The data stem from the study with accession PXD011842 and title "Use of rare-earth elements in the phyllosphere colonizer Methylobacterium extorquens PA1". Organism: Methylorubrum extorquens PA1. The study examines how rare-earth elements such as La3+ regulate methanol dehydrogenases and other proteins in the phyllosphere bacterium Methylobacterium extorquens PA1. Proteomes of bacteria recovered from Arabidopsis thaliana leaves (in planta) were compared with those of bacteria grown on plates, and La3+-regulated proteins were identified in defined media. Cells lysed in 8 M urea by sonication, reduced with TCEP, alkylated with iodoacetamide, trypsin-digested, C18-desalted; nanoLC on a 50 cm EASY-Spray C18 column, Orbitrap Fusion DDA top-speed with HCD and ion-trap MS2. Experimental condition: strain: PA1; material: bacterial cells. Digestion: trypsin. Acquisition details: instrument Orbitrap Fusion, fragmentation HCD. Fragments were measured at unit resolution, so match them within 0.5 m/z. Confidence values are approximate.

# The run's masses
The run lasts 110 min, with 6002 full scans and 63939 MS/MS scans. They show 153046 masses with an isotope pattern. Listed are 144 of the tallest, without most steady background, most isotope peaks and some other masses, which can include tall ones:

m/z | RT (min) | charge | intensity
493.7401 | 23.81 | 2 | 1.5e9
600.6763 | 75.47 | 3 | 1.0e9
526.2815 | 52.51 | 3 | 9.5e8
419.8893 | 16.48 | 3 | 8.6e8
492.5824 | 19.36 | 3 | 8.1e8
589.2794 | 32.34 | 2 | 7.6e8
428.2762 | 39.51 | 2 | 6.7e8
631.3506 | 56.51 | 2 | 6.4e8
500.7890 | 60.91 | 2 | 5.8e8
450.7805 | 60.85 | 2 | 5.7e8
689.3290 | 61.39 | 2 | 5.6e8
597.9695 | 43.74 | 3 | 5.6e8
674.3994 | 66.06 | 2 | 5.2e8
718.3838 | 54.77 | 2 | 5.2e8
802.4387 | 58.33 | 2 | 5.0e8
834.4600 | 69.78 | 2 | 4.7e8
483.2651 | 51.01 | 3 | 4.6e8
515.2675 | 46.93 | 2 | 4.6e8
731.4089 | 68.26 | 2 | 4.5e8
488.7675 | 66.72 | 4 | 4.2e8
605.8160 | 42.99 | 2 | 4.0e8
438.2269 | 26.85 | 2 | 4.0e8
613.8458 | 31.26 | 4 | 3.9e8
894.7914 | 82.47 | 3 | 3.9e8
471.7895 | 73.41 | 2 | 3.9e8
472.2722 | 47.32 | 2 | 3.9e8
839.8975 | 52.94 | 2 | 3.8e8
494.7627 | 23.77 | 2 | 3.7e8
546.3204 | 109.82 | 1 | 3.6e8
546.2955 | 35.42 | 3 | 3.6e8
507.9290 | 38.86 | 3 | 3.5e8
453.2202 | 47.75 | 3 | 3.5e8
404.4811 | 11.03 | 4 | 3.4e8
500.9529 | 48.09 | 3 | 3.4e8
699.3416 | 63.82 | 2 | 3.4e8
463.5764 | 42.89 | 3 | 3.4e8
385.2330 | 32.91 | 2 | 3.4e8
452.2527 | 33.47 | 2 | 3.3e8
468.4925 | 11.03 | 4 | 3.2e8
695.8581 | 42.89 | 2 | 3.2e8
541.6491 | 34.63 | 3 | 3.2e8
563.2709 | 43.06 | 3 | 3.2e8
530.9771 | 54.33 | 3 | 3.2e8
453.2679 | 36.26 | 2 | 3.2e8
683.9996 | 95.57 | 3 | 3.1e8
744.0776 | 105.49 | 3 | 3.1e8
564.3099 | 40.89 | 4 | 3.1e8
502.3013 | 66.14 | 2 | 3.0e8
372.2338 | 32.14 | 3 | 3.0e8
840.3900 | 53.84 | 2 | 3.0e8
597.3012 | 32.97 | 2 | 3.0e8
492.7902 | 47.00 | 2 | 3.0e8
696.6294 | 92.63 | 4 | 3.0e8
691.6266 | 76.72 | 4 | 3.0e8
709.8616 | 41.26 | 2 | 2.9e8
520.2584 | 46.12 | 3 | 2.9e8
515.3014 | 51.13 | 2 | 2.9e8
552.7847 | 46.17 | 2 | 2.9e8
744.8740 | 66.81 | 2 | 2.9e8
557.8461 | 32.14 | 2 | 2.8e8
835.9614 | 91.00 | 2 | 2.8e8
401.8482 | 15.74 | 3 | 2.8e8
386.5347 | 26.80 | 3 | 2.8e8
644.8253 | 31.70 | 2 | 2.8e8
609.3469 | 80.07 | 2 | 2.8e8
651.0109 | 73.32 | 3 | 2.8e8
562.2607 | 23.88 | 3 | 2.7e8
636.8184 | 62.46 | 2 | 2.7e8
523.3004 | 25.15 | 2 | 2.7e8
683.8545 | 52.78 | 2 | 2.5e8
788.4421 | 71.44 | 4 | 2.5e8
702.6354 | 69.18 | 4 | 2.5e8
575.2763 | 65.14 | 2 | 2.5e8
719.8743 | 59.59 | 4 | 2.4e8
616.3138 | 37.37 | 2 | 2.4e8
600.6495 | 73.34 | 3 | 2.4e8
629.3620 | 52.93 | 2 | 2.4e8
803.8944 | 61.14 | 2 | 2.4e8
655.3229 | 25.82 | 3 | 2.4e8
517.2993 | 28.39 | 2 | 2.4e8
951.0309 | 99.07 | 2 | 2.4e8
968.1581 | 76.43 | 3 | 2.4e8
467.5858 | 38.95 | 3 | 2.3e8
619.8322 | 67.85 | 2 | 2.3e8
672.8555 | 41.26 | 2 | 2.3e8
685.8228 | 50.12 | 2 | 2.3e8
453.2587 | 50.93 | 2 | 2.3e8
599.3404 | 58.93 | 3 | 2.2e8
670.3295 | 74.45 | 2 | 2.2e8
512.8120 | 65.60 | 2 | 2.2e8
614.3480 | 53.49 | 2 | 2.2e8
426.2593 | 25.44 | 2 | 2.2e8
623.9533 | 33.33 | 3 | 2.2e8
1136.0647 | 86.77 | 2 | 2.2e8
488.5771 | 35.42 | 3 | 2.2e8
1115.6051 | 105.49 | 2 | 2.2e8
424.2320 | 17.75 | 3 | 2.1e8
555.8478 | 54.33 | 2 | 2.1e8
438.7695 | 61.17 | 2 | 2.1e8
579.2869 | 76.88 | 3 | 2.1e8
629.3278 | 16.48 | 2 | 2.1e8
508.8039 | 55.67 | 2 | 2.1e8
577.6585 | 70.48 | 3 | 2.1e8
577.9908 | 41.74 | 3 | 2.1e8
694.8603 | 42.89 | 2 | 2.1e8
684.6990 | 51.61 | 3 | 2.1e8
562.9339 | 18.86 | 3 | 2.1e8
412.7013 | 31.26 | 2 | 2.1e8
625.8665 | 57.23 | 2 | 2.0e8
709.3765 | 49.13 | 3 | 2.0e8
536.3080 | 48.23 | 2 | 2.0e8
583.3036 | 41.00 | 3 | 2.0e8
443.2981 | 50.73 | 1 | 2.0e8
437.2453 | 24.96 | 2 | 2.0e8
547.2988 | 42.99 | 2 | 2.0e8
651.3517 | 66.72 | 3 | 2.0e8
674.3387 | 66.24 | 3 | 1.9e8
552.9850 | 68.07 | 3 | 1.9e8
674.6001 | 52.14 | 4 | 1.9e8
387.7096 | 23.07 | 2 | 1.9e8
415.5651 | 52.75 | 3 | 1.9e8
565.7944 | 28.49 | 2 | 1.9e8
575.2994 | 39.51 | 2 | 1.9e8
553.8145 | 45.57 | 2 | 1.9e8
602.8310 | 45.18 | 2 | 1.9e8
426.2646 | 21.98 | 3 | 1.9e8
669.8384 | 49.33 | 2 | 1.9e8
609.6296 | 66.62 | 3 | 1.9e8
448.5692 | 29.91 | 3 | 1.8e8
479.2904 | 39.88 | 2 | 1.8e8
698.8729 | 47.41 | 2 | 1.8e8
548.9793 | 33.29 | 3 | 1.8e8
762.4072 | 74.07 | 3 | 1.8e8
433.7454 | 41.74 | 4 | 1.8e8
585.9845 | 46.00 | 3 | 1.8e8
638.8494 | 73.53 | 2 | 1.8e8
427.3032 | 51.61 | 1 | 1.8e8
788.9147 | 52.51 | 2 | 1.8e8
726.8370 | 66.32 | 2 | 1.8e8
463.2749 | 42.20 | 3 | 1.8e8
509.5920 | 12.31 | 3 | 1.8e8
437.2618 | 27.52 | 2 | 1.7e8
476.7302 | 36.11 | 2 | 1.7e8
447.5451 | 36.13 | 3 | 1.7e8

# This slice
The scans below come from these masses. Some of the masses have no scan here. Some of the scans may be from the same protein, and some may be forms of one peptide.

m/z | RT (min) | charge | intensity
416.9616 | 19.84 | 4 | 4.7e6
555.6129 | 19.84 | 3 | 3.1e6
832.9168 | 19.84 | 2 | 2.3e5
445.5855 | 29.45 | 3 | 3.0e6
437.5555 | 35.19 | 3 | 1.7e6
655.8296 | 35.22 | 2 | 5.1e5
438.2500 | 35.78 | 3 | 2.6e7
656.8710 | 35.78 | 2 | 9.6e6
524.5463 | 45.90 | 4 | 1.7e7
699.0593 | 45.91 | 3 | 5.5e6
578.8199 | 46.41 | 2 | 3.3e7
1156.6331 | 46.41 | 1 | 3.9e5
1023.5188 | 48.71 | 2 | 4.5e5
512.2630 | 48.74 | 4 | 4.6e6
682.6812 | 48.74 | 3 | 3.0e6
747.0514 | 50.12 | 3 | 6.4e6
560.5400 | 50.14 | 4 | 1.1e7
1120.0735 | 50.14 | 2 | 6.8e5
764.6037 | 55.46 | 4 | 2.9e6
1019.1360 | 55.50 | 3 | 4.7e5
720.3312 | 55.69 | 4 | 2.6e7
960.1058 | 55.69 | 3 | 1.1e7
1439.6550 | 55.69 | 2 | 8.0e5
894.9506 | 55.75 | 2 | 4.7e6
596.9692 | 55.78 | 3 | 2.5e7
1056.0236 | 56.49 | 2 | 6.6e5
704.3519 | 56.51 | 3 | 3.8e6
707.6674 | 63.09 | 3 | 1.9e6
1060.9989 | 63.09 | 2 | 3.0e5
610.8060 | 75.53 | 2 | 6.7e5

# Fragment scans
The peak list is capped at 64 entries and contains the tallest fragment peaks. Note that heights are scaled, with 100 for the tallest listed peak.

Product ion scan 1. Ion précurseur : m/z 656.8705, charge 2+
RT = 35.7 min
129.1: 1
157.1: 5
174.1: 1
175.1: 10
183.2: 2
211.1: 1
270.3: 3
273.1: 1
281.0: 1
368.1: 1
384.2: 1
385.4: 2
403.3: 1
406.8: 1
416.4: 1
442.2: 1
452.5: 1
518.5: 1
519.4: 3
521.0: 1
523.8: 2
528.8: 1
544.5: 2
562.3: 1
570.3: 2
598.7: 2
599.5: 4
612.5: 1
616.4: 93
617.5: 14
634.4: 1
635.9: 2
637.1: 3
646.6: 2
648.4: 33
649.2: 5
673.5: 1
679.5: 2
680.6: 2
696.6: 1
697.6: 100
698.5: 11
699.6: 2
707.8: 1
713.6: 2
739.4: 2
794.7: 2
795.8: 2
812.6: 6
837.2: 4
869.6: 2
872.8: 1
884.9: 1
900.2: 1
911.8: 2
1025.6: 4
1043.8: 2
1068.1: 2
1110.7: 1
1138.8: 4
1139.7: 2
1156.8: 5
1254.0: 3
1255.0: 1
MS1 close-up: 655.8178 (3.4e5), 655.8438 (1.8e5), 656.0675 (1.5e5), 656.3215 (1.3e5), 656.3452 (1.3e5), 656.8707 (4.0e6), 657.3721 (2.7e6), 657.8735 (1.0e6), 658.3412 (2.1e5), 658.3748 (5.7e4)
Annotation: y6 697.6, b6 616.4, b6+i 617.5, y6+i 698.5, y1 175.1, y1-H2O 157.1, y11 1156.8, b6-NH3 599.5, y6-H2O 679.5
Suggested sequence: RLSSGDPVVNLR, confident
Protein: Single-stranded DNA-binding protein (Mchl_2518, B7L0Y9, Methylorubrum extorquens)

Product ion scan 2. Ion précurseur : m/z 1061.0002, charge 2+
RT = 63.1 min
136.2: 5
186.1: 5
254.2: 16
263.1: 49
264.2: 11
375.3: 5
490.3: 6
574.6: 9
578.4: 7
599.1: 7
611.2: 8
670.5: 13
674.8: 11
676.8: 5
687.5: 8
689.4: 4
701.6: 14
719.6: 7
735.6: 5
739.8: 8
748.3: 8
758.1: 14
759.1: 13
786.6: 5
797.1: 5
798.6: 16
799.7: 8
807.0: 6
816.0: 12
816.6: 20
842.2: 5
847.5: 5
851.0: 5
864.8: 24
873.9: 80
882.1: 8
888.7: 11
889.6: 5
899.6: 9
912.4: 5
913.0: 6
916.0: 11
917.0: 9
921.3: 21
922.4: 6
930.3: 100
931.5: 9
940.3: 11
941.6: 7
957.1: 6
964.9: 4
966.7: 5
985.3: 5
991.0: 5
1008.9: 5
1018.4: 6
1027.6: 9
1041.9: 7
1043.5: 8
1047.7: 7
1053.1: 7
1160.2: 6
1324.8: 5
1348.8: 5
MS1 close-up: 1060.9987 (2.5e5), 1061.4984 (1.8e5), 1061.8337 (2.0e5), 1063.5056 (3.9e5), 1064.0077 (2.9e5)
Annotation: b18(2+) 930.3, b17(2+) 873.9, y2 263.1, b9 798.6, b2 254.2, b8 670.5, b16(2+) 816.0, b9+i 799.7, y17-H2O(2+) 882.1, y16(2+) 847.5, imm(Y) 136.2
Suggested sequence: RPSSGGGAKPNYDLDDDIPF, fairly confident
Protein: Single-stranded DNA-binding protein (Mchl_2518, B7L0Y9, Methylorubrum extorquens)

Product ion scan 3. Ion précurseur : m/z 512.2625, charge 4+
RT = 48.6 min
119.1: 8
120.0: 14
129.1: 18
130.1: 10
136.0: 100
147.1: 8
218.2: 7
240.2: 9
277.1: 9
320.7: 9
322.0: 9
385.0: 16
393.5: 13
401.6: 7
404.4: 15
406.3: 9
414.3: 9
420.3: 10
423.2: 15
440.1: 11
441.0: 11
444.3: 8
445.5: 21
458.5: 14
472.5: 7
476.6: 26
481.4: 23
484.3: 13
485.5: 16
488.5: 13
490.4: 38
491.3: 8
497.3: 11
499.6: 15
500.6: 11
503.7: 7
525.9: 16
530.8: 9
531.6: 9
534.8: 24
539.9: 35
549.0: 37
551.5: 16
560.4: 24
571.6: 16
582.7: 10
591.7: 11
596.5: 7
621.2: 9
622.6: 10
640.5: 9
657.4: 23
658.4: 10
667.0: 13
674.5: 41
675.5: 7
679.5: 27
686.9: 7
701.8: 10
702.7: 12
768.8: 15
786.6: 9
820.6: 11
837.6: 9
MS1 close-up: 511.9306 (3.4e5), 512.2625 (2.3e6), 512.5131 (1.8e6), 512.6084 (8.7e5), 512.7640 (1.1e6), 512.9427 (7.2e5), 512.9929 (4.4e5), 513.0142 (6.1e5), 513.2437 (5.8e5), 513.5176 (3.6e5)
Annotation: imm(Y) 136.0, y6 674.5, b9(2+) 549.0, b9-H2O(2+) 539.9, y5 560.4, b5-NH3 or y6-NH3 657.4, y4 445.5, b8(2+) 499.6, y12(3+) or b11(3+) 458.5, b4 488.5, b6(2+) 406.3, b2-H2O 240.2, y7 837.6, y1 147.1, y6+i 675.5, b10-H2O(2+) 596.5, y2 218.2
Suggested sequence: EKTEWHSVVIYNDNLAK, confident
Protein: Single-stranded DNA-binding protein (Mchl_2518, B7L0Y9, Methylorubrum extorquens)

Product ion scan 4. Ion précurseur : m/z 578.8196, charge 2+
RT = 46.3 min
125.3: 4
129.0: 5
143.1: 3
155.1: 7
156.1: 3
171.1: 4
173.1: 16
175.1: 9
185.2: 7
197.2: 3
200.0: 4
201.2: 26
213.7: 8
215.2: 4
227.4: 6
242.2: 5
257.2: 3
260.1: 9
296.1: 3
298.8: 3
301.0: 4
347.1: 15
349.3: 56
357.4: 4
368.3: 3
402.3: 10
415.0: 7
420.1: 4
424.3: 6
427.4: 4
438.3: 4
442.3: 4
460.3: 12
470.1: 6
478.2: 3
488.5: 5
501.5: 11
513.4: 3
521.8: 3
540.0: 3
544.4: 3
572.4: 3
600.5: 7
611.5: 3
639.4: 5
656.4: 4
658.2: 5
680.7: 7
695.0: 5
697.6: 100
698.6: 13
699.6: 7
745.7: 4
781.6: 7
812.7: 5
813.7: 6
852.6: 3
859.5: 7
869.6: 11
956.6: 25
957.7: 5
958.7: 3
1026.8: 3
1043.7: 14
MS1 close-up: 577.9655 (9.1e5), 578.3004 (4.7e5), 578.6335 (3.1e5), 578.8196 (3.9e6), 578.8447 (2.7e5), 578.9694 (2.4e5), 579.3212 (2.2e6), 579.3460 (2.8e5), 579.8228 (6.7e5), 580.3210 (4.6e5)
Against scan 1, the neutral mass is about 156.10 Da lighter. Shared peaks include scan 1's y1 and y6. Moved by the same mass: that scan's b6 to 460.3 (b5 here).
Annotation: y6 697.6, y6(2+) 349.3, b2 201.2, y9 956.6, y10 1043.7, y6+i 698.6, b5 460.3, y8 or b9 869.6, y4 501.5, y3 402.3, y1 175.1, y5 600.5, y7 812.7, y9+i 957.7, b7 656.4, b5-H2O 442.3
Suggested sequence: LSSGDPVVNLR, confident
Protein: Single-stranded DNA-binding protein (Mchl_2518, B7L0Y9, Methylorubrum extorquens)

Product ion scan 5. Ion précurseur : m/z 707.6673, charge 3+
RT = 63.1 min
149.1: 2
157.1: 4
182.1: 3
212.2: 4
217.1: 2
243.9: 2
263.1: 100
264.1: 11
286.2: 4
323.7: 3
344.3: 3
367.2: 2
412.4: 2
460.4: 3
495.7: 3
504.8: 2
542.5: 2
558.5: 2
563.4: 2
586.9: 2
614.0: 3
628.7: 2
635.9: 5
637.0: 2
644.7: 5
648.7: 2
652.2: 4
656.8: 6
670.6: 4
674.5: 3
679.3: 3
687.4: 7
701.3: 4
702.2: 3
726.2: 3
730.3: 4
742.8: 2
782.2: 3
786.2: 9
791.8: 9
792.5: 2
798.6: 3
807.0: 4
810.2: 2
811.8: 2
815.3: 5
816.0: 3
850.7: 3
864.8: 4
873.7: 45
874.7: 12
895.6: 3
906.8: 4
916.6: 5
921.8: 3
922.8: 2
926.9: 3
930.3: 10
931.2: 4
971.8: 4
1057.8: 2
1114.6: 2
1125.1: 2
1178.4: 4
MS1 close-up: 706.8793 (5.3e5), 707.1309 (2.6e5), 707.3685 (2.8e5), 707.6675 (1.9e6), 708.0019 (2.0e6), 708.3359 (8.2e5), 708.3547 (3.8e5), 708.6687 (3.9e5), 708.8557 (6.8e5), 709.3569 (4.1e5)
Same neutral mass as scan 2, in a different charge state and at about the same time. Recurring here: scan 2's b9, b16(2+), b17(2+), b18(2+) and y2.
Annotation: y2 263.1, b17(2+) 873.7, b18(2+) 930.3, b9 798.6, b10 895.6, b16(2+) 816.0, b12(2+) 586.9
Suggested sequence: RPSSGGGAKPNYDLDDDIPF, confident
Protein: Single-stranded DNA-binding protein (Mchl_2518, B7L0Y9, Methylorubrum extorquens)

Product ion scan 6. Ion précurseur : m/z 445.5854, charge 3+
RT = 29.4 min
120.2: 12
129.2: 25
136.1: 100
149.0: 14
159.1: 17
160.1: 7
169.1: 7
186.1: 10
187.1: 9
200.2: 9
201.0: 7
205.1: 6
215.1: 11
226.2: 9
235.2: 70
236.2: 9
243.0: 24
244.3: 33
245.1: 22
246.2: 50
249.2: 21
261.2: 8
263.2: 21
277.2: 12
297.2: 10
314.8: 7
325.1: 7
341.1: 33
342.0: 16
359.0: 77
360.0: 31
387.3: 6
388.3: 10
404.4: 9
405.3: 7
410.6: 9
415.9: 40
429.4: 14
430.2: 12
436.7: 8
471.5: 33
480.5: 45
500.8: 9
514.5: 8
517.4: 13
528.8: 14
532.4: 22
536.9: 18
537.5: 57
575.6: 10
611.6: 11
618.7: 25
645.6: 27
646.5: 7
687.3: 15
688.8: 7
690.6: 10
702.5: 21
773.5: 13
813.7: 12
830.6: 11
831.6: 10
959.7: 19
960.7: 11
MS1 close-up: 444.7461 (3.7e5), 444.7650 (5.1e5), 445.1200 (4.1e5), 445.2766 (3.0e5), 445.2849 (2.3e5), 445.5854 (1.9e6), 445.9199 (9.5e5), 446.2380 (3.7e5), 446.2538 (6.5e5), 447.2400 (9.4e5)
Annotation: imm(Y) 136.1, a2 235.2, y8(2+) 480.5, y7(2+) 415.9, y8-H2O(2+) 471.5, y5 645.6, y10(2+) 618.7, y1-H2O 129.2, y4 532.4, b2 263.2, y8 959.7, y9(2+) 536.9, y6 773.5, y7 830.6, y8+i 960.7, b6 690.6, y3 404.4, y4-H2O 514.5, y5+i 646.5
Suggested sequence: VYIEGQLQTRK, confident
Protein: Single-stranded DNA-binding protein (Mchl_2518, B7L0Y9, Methylorubrum extorquens)

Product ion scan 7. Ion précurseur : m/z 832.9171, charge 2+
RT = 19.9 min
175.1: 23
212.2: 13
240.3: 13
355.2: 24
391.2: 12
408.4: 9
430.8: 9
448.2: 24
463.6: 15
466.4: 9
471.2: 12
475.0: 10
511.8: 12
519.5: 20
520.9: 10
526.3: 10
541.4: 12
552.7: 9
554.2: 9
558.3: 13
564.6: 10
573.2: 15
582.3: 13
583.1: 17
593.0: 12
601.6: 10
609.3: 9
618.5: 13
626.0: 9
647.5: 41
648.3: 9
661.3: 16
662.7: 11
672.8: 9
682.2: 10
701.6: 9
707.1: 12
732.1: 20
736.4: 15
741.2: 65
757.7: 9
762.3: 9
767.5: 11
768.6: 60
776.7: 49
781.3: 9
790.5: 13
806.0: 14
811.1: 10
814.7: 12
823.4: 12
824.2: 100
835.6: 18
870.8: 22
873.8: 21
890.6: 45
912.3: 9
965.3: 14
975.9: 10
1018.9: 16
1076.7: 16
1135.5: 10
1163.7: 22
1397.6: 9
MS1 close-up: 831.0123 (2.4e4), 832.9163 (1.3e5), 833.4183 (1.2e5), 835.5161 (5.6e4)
Annotation: parent-H2O(2+) 824.2, y13(2+) 741.2, y14(2+) 776.7, y8 890.6, y6 647.5, y4 448.2, b4-H2O 355.2, y1 175.1, y10 1163.7, y5 519.5, y9 1076.7
Suggested sequence: IATSESWKDKASGER, confident
Protein: Single-stranded DNA-binding protein (Mchl_2518, B7L0Y9, Methylorubrum extorquens)

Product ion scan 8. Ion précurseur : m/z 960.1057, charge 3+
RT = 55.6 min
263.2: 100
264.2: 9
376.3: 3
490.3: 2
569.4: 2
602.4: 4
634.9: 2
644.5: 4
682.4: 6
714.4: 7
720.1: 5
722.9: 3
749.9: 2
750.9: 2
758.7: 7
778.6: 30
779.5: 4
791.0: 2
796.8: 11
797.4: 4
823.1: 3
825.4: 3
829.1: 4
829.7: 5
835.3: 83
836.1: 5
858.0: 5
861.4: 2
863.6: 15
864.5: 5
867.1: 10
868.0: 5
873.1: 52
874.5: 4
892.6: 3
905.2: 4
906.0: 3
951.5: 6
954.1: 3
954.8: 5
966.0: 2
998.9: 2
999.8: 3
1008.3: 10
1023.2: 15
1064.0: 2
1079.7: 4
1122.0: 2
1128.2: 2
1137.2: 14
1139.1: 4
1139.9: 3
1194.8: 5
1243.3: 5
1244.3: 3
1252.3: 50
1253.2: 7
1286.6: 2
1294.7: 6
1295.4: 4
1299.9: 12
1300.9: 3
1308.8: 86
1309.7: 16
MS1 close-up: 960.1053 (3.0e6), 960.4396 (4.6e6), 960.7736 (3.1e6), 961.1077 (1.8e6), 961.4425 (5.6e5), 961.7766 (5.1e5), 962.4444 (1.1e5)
Compared with scan 2, this peptide measures about 757.31 Da heavier. Shared peaks include scan 2's y2. Shifted by that mass, divided by the ion's charge: scan 2's b16(2+) to 1194.8 (b26(2+) here), b17(2+) to 1252.3 (b27(2+) here), b18(2+) to 1308.8 (b28(2+) here).
Annotation: y2 263.2, b28(2+) 1308.8, b27(3+) 835.3, b28(3+) 873.1, b27(2+) 1252.3, b19(2+) 778.6, b23(2+) 1023.2, b25(2+) 1137.2, b16 1299.9, b28-H2O(3+) 867.1, b26(2+) 1194.8, b9 602.4, b24(2+) 1079.7, b16+i 1300.9
Suggested sequence: SGGGGGGGDRRPSSGGGAKPNYDLDDDIPF, fairly confident
Protein: Single-stranded DNA-binding protein (Mchl_2518, B7L0Y9, Methylorubrum extorquens)

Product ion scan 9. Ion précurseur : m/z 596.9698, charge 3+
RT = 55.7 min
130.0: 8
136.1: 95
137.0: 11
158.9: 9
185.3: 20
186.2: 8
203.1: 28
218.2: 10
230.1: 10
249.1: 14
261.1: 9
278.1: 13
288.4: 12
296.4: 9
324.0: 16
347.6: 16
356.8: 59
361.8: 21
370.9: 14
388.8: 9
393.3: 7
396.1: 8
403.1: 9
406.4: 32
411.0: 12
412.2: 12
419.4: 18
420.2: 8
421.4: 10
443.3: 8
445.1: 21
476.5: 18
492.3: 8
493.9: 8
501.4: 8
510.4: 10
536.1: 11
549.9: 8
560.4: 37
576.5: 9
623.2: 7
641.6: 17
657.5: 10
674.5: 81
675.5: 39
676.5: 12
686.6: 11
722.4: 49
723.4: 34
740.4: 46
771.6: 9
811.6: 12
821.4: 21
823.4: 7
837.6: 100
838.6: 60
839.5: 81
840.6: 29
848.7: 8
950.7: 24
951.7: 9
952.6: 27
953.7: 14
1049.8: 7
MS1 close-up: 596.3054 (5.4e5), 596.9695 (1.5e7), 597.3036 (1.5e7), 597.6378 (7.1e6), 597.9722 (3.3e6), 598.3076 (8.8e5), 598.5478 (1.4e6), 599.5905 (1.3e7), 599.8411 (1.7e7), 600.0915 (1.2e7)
Compared with scan 3, the neutral mass is about 257.13 Da lighter. Shared peaks include that scan's y2, y4, y5, y6 and y7. Moved by the same mass, divided by the ion's charge: that scan's b6(2+) to 278.1 (b4(2+) here), b8(2+) to 370.9 (b6(2+) here).
Annotation: y7 837.6, imm(Y) 136.1, b7 839.5, y6 674.5, y7+i 838.6, b6-H2O 722.4, b6 740.4, y6+i 675.5, y5 560.4, b7+i 840.6, a2 203.1, b8 952.6, y8 950.7, y4 445.1, y7(2+) 419.4, b5 641.6, b6(2+) 370.9, b8+i 953.7, b4(2+) 278.1, y2 218.2, y6-NH3 657.5, y8+i 951.7, y9 1049.8
Suggested sequence: TEWHSVVIYNDNLAK, confident
Protein: Single-stranded DNA-binding protein (Mchl_2518, B7L0Y9, Methylorubrum extorquens)

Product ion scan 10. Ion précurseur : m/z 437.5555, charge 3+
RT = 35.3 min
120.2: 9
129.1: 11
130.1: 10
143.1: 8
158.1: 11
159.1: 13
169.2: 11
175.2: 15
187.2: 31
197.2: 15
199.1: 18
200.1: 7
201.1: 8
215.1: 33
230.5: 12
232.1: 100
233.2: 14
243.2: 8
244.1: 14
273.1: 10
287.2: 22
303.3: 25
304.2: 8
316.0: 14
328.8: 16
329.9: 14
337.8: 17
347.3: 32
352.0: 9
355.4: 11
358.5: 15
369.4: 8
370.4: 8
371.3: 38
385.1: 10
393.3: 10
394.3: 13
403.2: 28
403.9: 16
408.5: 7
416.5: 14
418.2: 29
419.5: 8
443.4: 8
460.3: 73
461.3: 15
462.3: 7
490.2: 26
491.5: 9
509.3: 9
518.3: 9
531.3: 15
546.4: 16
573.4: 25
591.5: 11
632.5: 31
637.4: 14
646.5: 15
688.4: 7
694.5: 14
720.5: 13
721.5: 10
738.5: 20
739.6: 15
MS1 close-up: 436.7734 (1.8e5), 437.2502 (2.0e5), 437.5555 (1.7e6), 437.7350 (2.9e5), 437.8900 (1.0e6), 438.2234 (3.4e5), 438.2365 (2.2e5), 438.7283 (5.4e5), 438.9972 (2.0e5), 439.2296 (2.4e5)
Annotation: y2 232.1, y4 460.3, y2-NH3 215.1, y3 347.3, b4 490.2, y5 573.4, y5(2+) or b2-NH3 287.2, y6(2+) 337.8, y1 175.2, y4+i 461.3
Suggested sequence: FRGEM(+15.99)TILDGR, confident
Protein: Single-stranded DNA-binding protein (Mchl_2518, B7L0Y9, Methylorubrum extorquens)

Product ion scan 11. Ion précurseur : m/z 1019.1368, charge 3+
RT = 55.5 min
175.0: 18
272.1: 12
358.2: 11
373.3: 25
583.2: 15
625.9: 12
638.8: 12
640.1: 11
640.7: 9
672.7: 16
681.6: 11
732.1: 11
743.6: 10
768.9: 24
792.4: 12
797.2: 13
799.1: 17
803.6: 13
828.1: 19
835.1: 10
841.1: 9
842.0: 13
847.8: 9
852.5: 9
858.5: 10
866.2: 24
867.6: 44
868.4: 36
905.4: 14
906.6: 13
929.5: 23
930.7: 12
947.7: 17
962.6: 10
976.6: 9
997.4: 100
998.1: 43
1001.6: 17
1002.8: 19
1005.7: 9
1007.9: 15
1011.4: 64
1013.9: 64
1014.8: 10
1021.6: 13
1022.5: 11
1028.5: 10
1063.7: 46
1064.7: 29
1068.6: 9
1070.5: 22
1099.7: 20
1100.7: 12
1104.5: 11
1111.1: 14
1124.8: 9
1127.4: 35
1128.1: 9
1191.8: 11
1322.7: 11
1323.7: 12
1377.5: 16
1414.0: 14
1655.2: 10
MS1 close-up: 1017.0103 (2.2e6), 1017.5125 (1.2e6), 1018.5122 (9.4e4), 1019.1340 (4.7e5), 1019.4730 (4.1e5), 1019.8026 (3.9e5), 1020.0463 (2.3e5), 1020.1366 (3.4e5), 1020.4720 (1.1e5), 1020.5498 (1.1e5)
Annotation: y22(2+) 997.4, b9 1063.7, b18(2+) 867.6, b23(2+) 1127.4, b9+i 1064.7, y1 175.0, y24(2+) 1111.1, y8 803.6, b11(2+) 638.8, y3-NH3 358.2, b24(2+) 1191.8, y13 1322.7, y11 1104.5, b18-H2O(2+) 858.5, b20(2+) 976.6
Suggested sequence: FRGEMTILDGRGGGGGGDFAGEDEGGGQISR, fairly confident
Protein: Single-stranded DNA-binding protein (Mchl_2518, B7L0Y9, Methylorubrum extorquens)

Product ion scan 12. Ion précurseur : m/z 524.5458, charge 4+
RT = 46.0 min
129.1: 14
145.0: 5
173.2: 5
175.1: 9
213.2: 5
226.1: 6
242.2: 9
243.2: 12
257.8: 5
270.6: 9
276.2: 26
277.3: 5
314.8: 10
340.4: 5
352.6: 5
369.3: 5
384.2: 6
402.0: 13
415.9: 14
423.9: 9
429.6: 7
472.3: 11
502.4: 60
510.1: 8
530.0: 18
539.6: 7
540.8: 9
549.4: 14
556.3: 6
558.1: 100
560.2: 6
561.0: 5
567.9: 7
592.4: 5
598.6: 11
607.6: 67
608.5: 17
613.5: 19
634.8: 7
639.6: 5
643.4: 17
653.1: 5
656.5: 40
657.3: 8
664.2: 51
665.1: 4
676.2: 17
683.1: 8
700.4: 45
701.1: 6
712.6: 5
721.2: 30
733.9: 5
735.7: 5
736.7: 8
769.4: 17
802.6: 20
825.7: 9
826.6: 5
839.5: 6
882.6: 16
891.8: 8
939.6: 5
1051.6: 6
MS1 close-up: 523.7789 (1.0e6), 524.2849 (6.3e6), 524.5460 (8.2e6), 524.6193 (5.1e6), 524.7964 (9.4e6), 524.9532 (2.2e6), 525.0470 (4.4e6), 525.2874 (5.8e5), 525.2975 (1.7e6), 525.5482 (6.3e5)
Annotation: y10(2+) 558.1, y11(2+) 607.6, y4 502.4, y12(2+) 664.2, b7 656.5, y2 276.2, b8 769.4, b9 882.6, y7(2+) 415.9, b2 129.1, y8(2+) 472.3, y1 175.1, b7+i 657.3, b12-H2O(2+) 567.9, b14-H2O(2+) 653.1
Suggested sequence: AGSVNKVILVGNLGRDPETR, confident
Protein: Single-stranded DNA-binding protein (Mchl_2518, B7L0Y9, Methylorubrum extorquens)

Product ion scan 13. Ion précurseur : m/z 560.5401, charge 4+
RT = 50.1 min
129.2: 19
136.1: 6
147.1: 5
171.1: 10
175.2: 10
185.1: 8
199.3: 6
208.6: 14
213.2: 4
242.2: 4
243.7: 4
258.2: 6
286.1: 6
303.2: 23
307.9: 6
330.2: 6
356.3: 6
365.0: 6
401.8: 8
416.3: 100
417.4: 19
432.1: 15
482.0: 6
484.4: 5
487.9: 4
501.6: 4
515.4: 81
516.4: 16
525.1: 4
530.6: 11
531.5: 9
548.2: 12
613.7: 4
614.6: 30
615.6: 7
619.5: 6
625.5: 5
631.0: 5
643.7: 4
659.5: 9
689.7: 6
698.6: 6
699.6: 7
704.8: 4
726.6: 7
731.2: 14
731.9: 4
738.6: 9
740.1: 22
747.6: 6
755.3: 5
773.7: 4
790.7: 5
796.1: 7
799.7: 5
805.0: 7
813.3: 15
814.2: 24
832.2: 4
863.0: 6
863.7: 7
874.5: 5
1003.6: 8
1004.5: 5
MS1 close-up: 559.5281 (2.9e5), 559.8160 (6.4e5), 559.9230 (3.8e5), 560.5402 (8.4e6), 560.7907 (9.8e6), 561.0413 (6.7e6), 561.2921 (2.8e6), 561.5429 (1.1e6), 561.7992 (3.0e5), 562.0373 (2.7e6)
Annotation: y3 or b3 416.3, y4 515.4, y5 614.6, y2 303.2, b13-H2O(2+) 740.1, y4+i 516.4, b14(2+) 813.3, b3(2+) or y3(2+) 208.6, y1 175.2, b5 659.5, y13-H2O(2+) 738.6, b9 1003.6, y5+i 615.6, b15(2+) 863.0, y4(2+) 258.2, y13(2+) 747.6, b8 874.5, b9+i 1004.5
Suggested sequence: KWTDQSGAEKYTTEVVLQR, confident
Protein: Single-stranded DNA-binding protein (Mchl_2518, B7L0Y9, Methylorubrum extorquens)

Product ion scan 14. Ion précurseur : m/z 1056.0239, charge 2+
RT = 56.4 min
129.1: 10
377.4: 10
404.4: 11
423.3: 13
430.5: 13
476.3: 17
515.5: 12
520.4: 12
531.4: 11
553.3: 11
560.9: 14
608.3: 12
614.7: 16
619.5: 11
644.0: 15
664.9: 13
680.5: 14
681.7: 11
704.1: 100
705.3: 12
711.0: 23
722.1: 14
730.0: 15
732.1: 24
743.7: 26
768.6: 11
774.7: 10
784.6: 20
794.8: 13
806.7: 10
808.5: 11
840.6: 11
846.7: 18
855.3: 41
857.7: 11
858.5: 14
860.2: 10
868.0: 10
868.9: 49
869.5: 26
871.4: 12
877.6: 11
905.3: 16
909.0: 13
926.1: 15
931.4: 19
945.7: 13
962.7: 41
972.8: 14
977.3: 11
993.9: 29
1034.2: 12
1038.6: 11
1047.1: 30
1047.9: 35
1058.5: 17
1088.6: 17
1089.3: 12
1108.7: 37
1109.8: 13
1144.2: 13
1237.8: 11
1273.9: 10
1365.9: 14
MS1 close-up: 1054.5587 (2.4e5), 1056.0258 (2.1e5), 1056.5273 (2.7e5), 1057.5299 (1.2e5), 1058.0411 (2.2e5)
Compared with scan 13, the neutral mass is about 128.10 Da lighter. Recurring here: scan 13's y4 and y5. Moved by the same mass: that scan's b5 to 531.4 (b4 here).
Annotation: y15(2+) 855.3, y9 1108.7, parent-H2O(2+) 1047.1, y6 743.7, y5 614.7, b16(2+) 905.3, y11 1365.9, b8-NH3 858.5, y8 945.7, y9+i 1109.8, y4 515.5, b4 531.4
Suggested sequence: WTDQSGAEKYTTEVVLQR, confident
Protein: Single-stranded DNA-binding protein (Mchl_2518, B7L0Y9, Methylorubrum extorquens)

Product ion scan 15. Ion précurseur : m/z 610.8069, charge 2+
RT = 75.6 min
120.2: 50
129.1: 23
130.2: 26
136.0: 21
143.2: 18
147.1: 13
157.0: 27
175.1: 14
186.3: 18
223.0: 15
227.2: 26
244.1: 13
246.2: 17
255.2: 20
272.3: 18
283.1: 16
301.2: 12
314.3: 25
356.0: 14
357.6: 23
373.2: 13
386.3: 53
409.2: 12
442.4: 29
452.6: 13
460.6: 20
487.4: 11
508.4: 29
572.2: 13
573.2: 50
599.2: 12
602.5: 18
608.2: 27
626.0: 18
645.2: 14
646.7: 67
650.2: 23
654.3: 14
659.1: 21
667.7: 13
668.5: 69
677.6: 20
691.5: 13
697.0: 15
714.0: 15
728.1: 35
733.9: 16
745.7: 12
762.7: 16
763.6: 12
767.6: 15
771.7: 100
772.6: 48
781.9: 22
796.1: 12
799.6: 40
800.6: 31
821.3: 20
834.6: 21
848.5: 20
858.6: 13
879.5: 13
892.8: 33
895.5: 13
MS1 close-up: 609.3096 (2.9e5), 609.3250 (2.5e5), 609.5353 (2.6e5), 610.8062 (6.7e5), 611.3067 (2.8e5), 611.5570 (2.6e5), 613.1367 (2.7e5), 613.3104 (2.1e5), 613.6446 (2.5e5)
Annotation: nothing assigned
Suggested sequence: none found

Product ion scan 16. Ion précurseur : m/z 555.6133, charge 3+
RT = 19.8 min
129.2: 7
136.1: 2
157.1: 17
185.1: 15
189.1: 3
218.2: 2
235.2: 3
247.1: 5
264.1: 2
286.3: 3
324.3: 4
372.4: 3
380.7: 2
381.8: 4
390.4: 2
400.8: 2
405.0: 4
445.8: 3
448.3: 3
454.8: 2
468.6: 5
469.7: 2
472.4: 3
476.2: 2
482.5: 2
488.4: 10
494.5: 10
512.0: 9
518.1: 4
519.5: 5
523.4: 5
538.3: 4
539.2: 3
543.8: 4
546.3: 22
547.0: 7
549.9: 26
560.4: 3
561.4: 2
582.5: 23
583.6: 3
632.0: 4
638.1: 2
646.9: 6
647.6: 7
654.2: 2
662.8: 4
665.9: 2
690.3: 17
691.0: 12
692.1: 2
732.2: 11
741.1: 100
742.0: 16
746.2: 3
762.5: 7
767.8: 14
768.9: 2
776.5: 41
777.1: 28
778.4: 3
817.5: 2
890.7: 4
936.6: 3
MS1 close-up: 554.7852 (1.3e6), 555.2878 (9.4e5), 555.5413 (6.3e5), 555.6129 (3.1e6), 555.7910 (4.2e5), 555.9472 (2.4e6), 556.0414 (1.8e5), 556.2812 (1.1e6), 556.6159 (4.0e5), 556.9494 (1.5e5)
Same neutral mass as scan 7, at another charge and at about the same time. Recurring here: scan 7's y4, y5, y8, y13(2+) and y14(2+).
Annotation: y13(2+) 741.1, y14(2+) 776.5, parent-H2O(3+) 549.9, y10(2+) 582.5, a2 or y1-H2O 157.1, y12(2+) 690.3, b2 185.1, y14-H2O(2+) 767.8, y13-H2O(2+) 732.2, y13(3+) 494.5, y7 762.5, y11(2+) 646.9, y5 519.5, y8 890.7, y7(2+) 381.8, b14(2+) 746.2, y4 448.3, y8(2+) 445.8
Suggested sequence: IATSESWKDKASGER, confident
Protein: Single-stranded DNA-binding protein (Mchl_2518, B7L0Y9, Methylorubrum extorquens)

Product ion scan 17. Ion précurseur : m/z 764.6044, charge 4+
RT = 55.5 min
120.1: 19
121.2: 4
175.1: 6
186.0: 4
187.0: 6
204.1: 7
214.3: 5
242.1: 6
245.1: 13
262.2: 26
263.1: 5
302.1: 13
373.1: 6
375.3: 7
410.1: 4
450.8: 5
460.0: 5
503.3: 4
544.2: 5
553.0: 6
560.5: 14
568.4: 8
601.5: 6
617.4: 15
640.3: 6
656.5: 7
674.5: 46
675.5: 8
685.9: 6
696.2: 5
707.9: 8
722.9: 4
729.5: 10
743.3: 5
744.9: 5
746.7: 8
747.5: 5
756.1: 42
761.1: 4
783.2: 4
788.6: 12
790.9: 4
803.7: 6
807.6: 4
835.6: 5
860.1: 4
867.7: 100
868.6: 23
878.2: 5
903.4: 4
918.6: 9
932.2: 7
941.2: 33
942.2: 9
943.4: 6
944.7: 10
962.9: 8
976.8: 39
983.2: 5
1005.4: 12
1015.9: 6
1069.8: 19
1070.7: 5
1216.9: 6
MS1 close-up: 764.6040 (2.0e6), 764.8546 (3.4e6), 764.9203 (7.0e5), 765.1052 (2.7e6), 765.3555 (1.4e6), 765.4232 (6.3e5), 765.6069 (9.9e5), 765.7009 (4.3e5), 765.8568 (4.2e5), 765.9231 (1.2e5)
The same neutral mass as scan 11, at another charge and at about the same time. Shared peaks include that scan's b18(2+), b20(2+) and y1.
Annotation: b18(2+) 867.7, y7 674.5, b20(2+) 976.8, b19(2+) 941.2, y2 262.2, b22(2+) 1069.8, imm(F) 120.1, y6 617.4, y5 560.5, b21(2+) 1005.4, y9 918.6, y7+i 675.5, y3 375.3, y7-H2O 656.5, y11(2+) 553.0, y1 175.1, b7 835.6, y9(2+) 460.0, b13(2+) 696.2, y4 503.3
Suggested sequence: FRGEMTILDGRGGGGGGDFAGEDEGGGQISR, confident
Protein: Single-stranded DNA-binding protein (Mchl_2518, B7L0Y9, Methylorubrum extorquens)

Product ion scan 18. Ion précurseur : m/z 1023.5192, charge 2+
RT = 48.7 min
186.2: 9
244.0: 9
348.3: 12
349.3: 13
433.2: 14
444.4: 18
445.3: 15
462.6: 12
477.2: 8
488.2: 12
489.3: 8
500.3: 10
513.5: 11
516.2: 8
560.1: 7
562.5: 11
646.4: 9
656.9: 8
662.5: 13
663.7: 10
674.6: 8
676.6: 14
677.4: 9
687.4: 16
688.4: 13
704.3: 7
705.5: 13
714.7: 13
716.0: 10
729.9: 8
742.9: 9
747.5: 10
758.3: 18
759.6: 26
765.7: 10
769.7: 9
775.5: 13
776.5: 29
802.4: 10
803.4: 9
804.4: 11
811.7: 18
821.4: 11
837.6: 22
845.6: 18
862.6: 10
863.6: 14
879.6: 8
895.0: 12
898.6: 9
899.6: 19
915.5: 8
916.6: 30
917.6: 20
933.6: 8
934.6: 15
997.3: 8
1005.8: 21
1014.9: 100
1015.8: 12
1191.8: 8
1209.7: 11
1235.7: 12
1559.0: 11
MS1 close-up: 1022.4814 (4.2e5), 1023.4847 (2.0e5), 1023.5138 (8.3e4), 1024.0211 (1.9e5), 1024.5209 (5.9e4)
Same neutral mass as scan 3, in a different charge state and at about the same time. Shared peaks include that scan's b4, y5 and y7.
Annotation: parent-H2O(2+) 1014.9, y7 837.6, b6 811.7, b4 488.2, y15(2+) 895.0, y11 1235.7, y13 1559.0, b10 1209.7, a5 646.4, b7 898.6, y8-NH3 933.6, y6 or b5 674.6, b10-H2O 1191.8, b8 997.3, y5 560.1
Suggested sequence: EKTEWHSVVIYNDNLAK, confident
Protein: Single-stranded DNA-binding protein (Mchl_2518, B7L0Y9, Methylorubrum extorquens)

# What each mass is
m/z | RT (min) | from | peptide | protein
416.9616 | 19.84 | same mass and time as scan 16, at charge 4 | IATSESWKDKASGER | Single-stranded DNA-binding protein (B7L0Y9)
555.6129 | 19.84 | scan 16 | IATSESWKDKASGER | Single-stranded DNA-binding protein (B7L0Y9)
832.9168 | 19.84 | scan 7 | IATSESWKDKASGER | Single-stranded DNA-binding protein (B7L0Y9)
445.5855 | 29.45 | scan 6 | VYIEGQLQTRK | Single-stranded DNA-binding protein (B7L0Y9)
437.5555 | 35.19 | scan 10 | FRGEM(+15.99)TILDGR | Single-stranded DNA-binding protein (B7L0Y9)
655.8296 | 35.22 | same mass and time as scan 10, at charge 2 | FRGEM(+15.99)TILDGR | Single-stranded DNA-binding protein (B7L0Y9)
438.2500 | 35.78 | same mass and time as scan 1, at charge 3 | RLSSGDPVVNLR | Single-stranded DNA-binding protein (B7L0Y9)
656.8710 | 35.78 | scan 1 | RLSSGDPVVNLR | Single-stranded DNA-binding protein (B7L0Y9)
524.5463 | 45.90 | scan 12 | AGSVNKVILVGNLGRDPETR | Single-stranded DNA-binding protein (B7L0Y9)
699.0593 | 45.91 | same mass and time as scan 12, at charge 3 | AGSVNKVILVGNLGRDPETR | Single-stranded DNA-binding protein (B7L0Y9)
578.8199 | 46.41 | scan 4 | LSSGDPVVNLR | Single-stranded DNA-binding protein (B7L0Y9)
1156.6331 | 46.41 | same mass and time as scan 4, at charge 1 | LSSGDPVVNLR | Single-stranded DNA-binding protein (B7L0Y9)
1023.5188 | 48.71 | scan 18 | EKTEWHSVVIYNDNLAK | Single-stranded DNA-binding protein (B7L0Y9)
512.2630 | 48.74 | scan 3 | EKTEWHSVVIYNDNLAK | Single-stranded DNA-binding protein (B7L0Y9)
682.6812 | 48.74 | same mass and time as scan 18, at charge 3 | EKTEWHSVVIYNDNLAK | Single-stranded DNA-binding protein (B7L0Y9)
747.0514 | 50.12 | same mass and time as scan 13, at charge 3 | KWTDQSGAEKYTTEVVLQR | Single-stranded DNA-binding protein (B7L0Y9)
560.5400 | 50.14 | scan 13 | KWTDQSGAEKYTTEVVLQR | Single-stranded DNA-binding protein (B7L0Y9)
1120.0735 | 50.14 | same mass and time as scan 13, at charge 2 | KWTDQSGAEKYTTEVVLQR | Single-stranded DNA-binding protein (B7L0Y9)
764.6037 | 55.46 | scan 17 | FRGEMTILDGRGGGGGGDFAGEDEGGGQISR | Single-stranded DNA-binding protein (B7L0Y9)
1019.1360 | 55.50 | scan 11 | FRGEMTILDGRGGGGGGDFAGEDEGGGQISR | Single-stranded DNA-binding protein (B7L0Y9)
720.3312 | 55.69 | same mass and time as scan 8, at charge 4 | SGGGGGGGDRRPSSGGGAKPNYDLDDDIPF | Single-stranded DNA-binding protein (B7L0Y9)
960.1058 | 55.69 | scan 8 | SGGGGGGGDRRPSSGGGAKPNYDLDDDIPF | Single-stranded DNA-binding protein (B7L0Y9)
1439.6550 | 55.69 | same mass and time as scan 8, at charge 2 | SGGGGGGGDRRPSSGGGAKPNYDLDDDIPF | Single-stranded DNA-binding protein (B7L0Y9)
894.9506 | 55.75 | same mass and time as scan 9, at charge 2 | TEWHSVVIYNDNLAK | Single-stranded DNA-binding protein (B7L0Y9)
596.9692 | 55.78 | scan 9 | TEWHSVVIYNDNLAK | Single-stranded DNA-binding protein (B7L0Y9)
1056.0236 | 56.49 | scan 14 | WTDQSGAEKYTTEVVLQR | Single-stranded DNA-binding protein (B7L0Y9)
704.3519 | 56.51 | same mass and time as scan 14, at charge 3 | WTDQSGAEKYTTEVVLQR | Single-stranded DNA-binding protein (B7L0Y9)
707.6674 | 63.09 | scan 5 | RPSSGGGAKPNYDLDDDIPF | Single-stranded DNA-binding protein (B7L0Y9)
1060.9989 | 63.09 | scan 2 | RPSSGGGAKPNYDLDDDIPF | Single-stranded DNA-binding protein (B7L0Y9)
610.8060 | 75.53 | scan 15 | not assigned | -

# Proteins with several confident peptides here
- Scans 1, 2, 3, 4, 5, 6, 7, 8, 9, 10, 11, 12, 13, 14, 16, 17 and 18: 13 peptides of Single-stranded DNA-binding protein (Mchl_2518, B7L0Y9, Methylorubrum extorquens). These scans cover residues 2-48, 50-66, 78-137 and 160-189 of its 189 residues.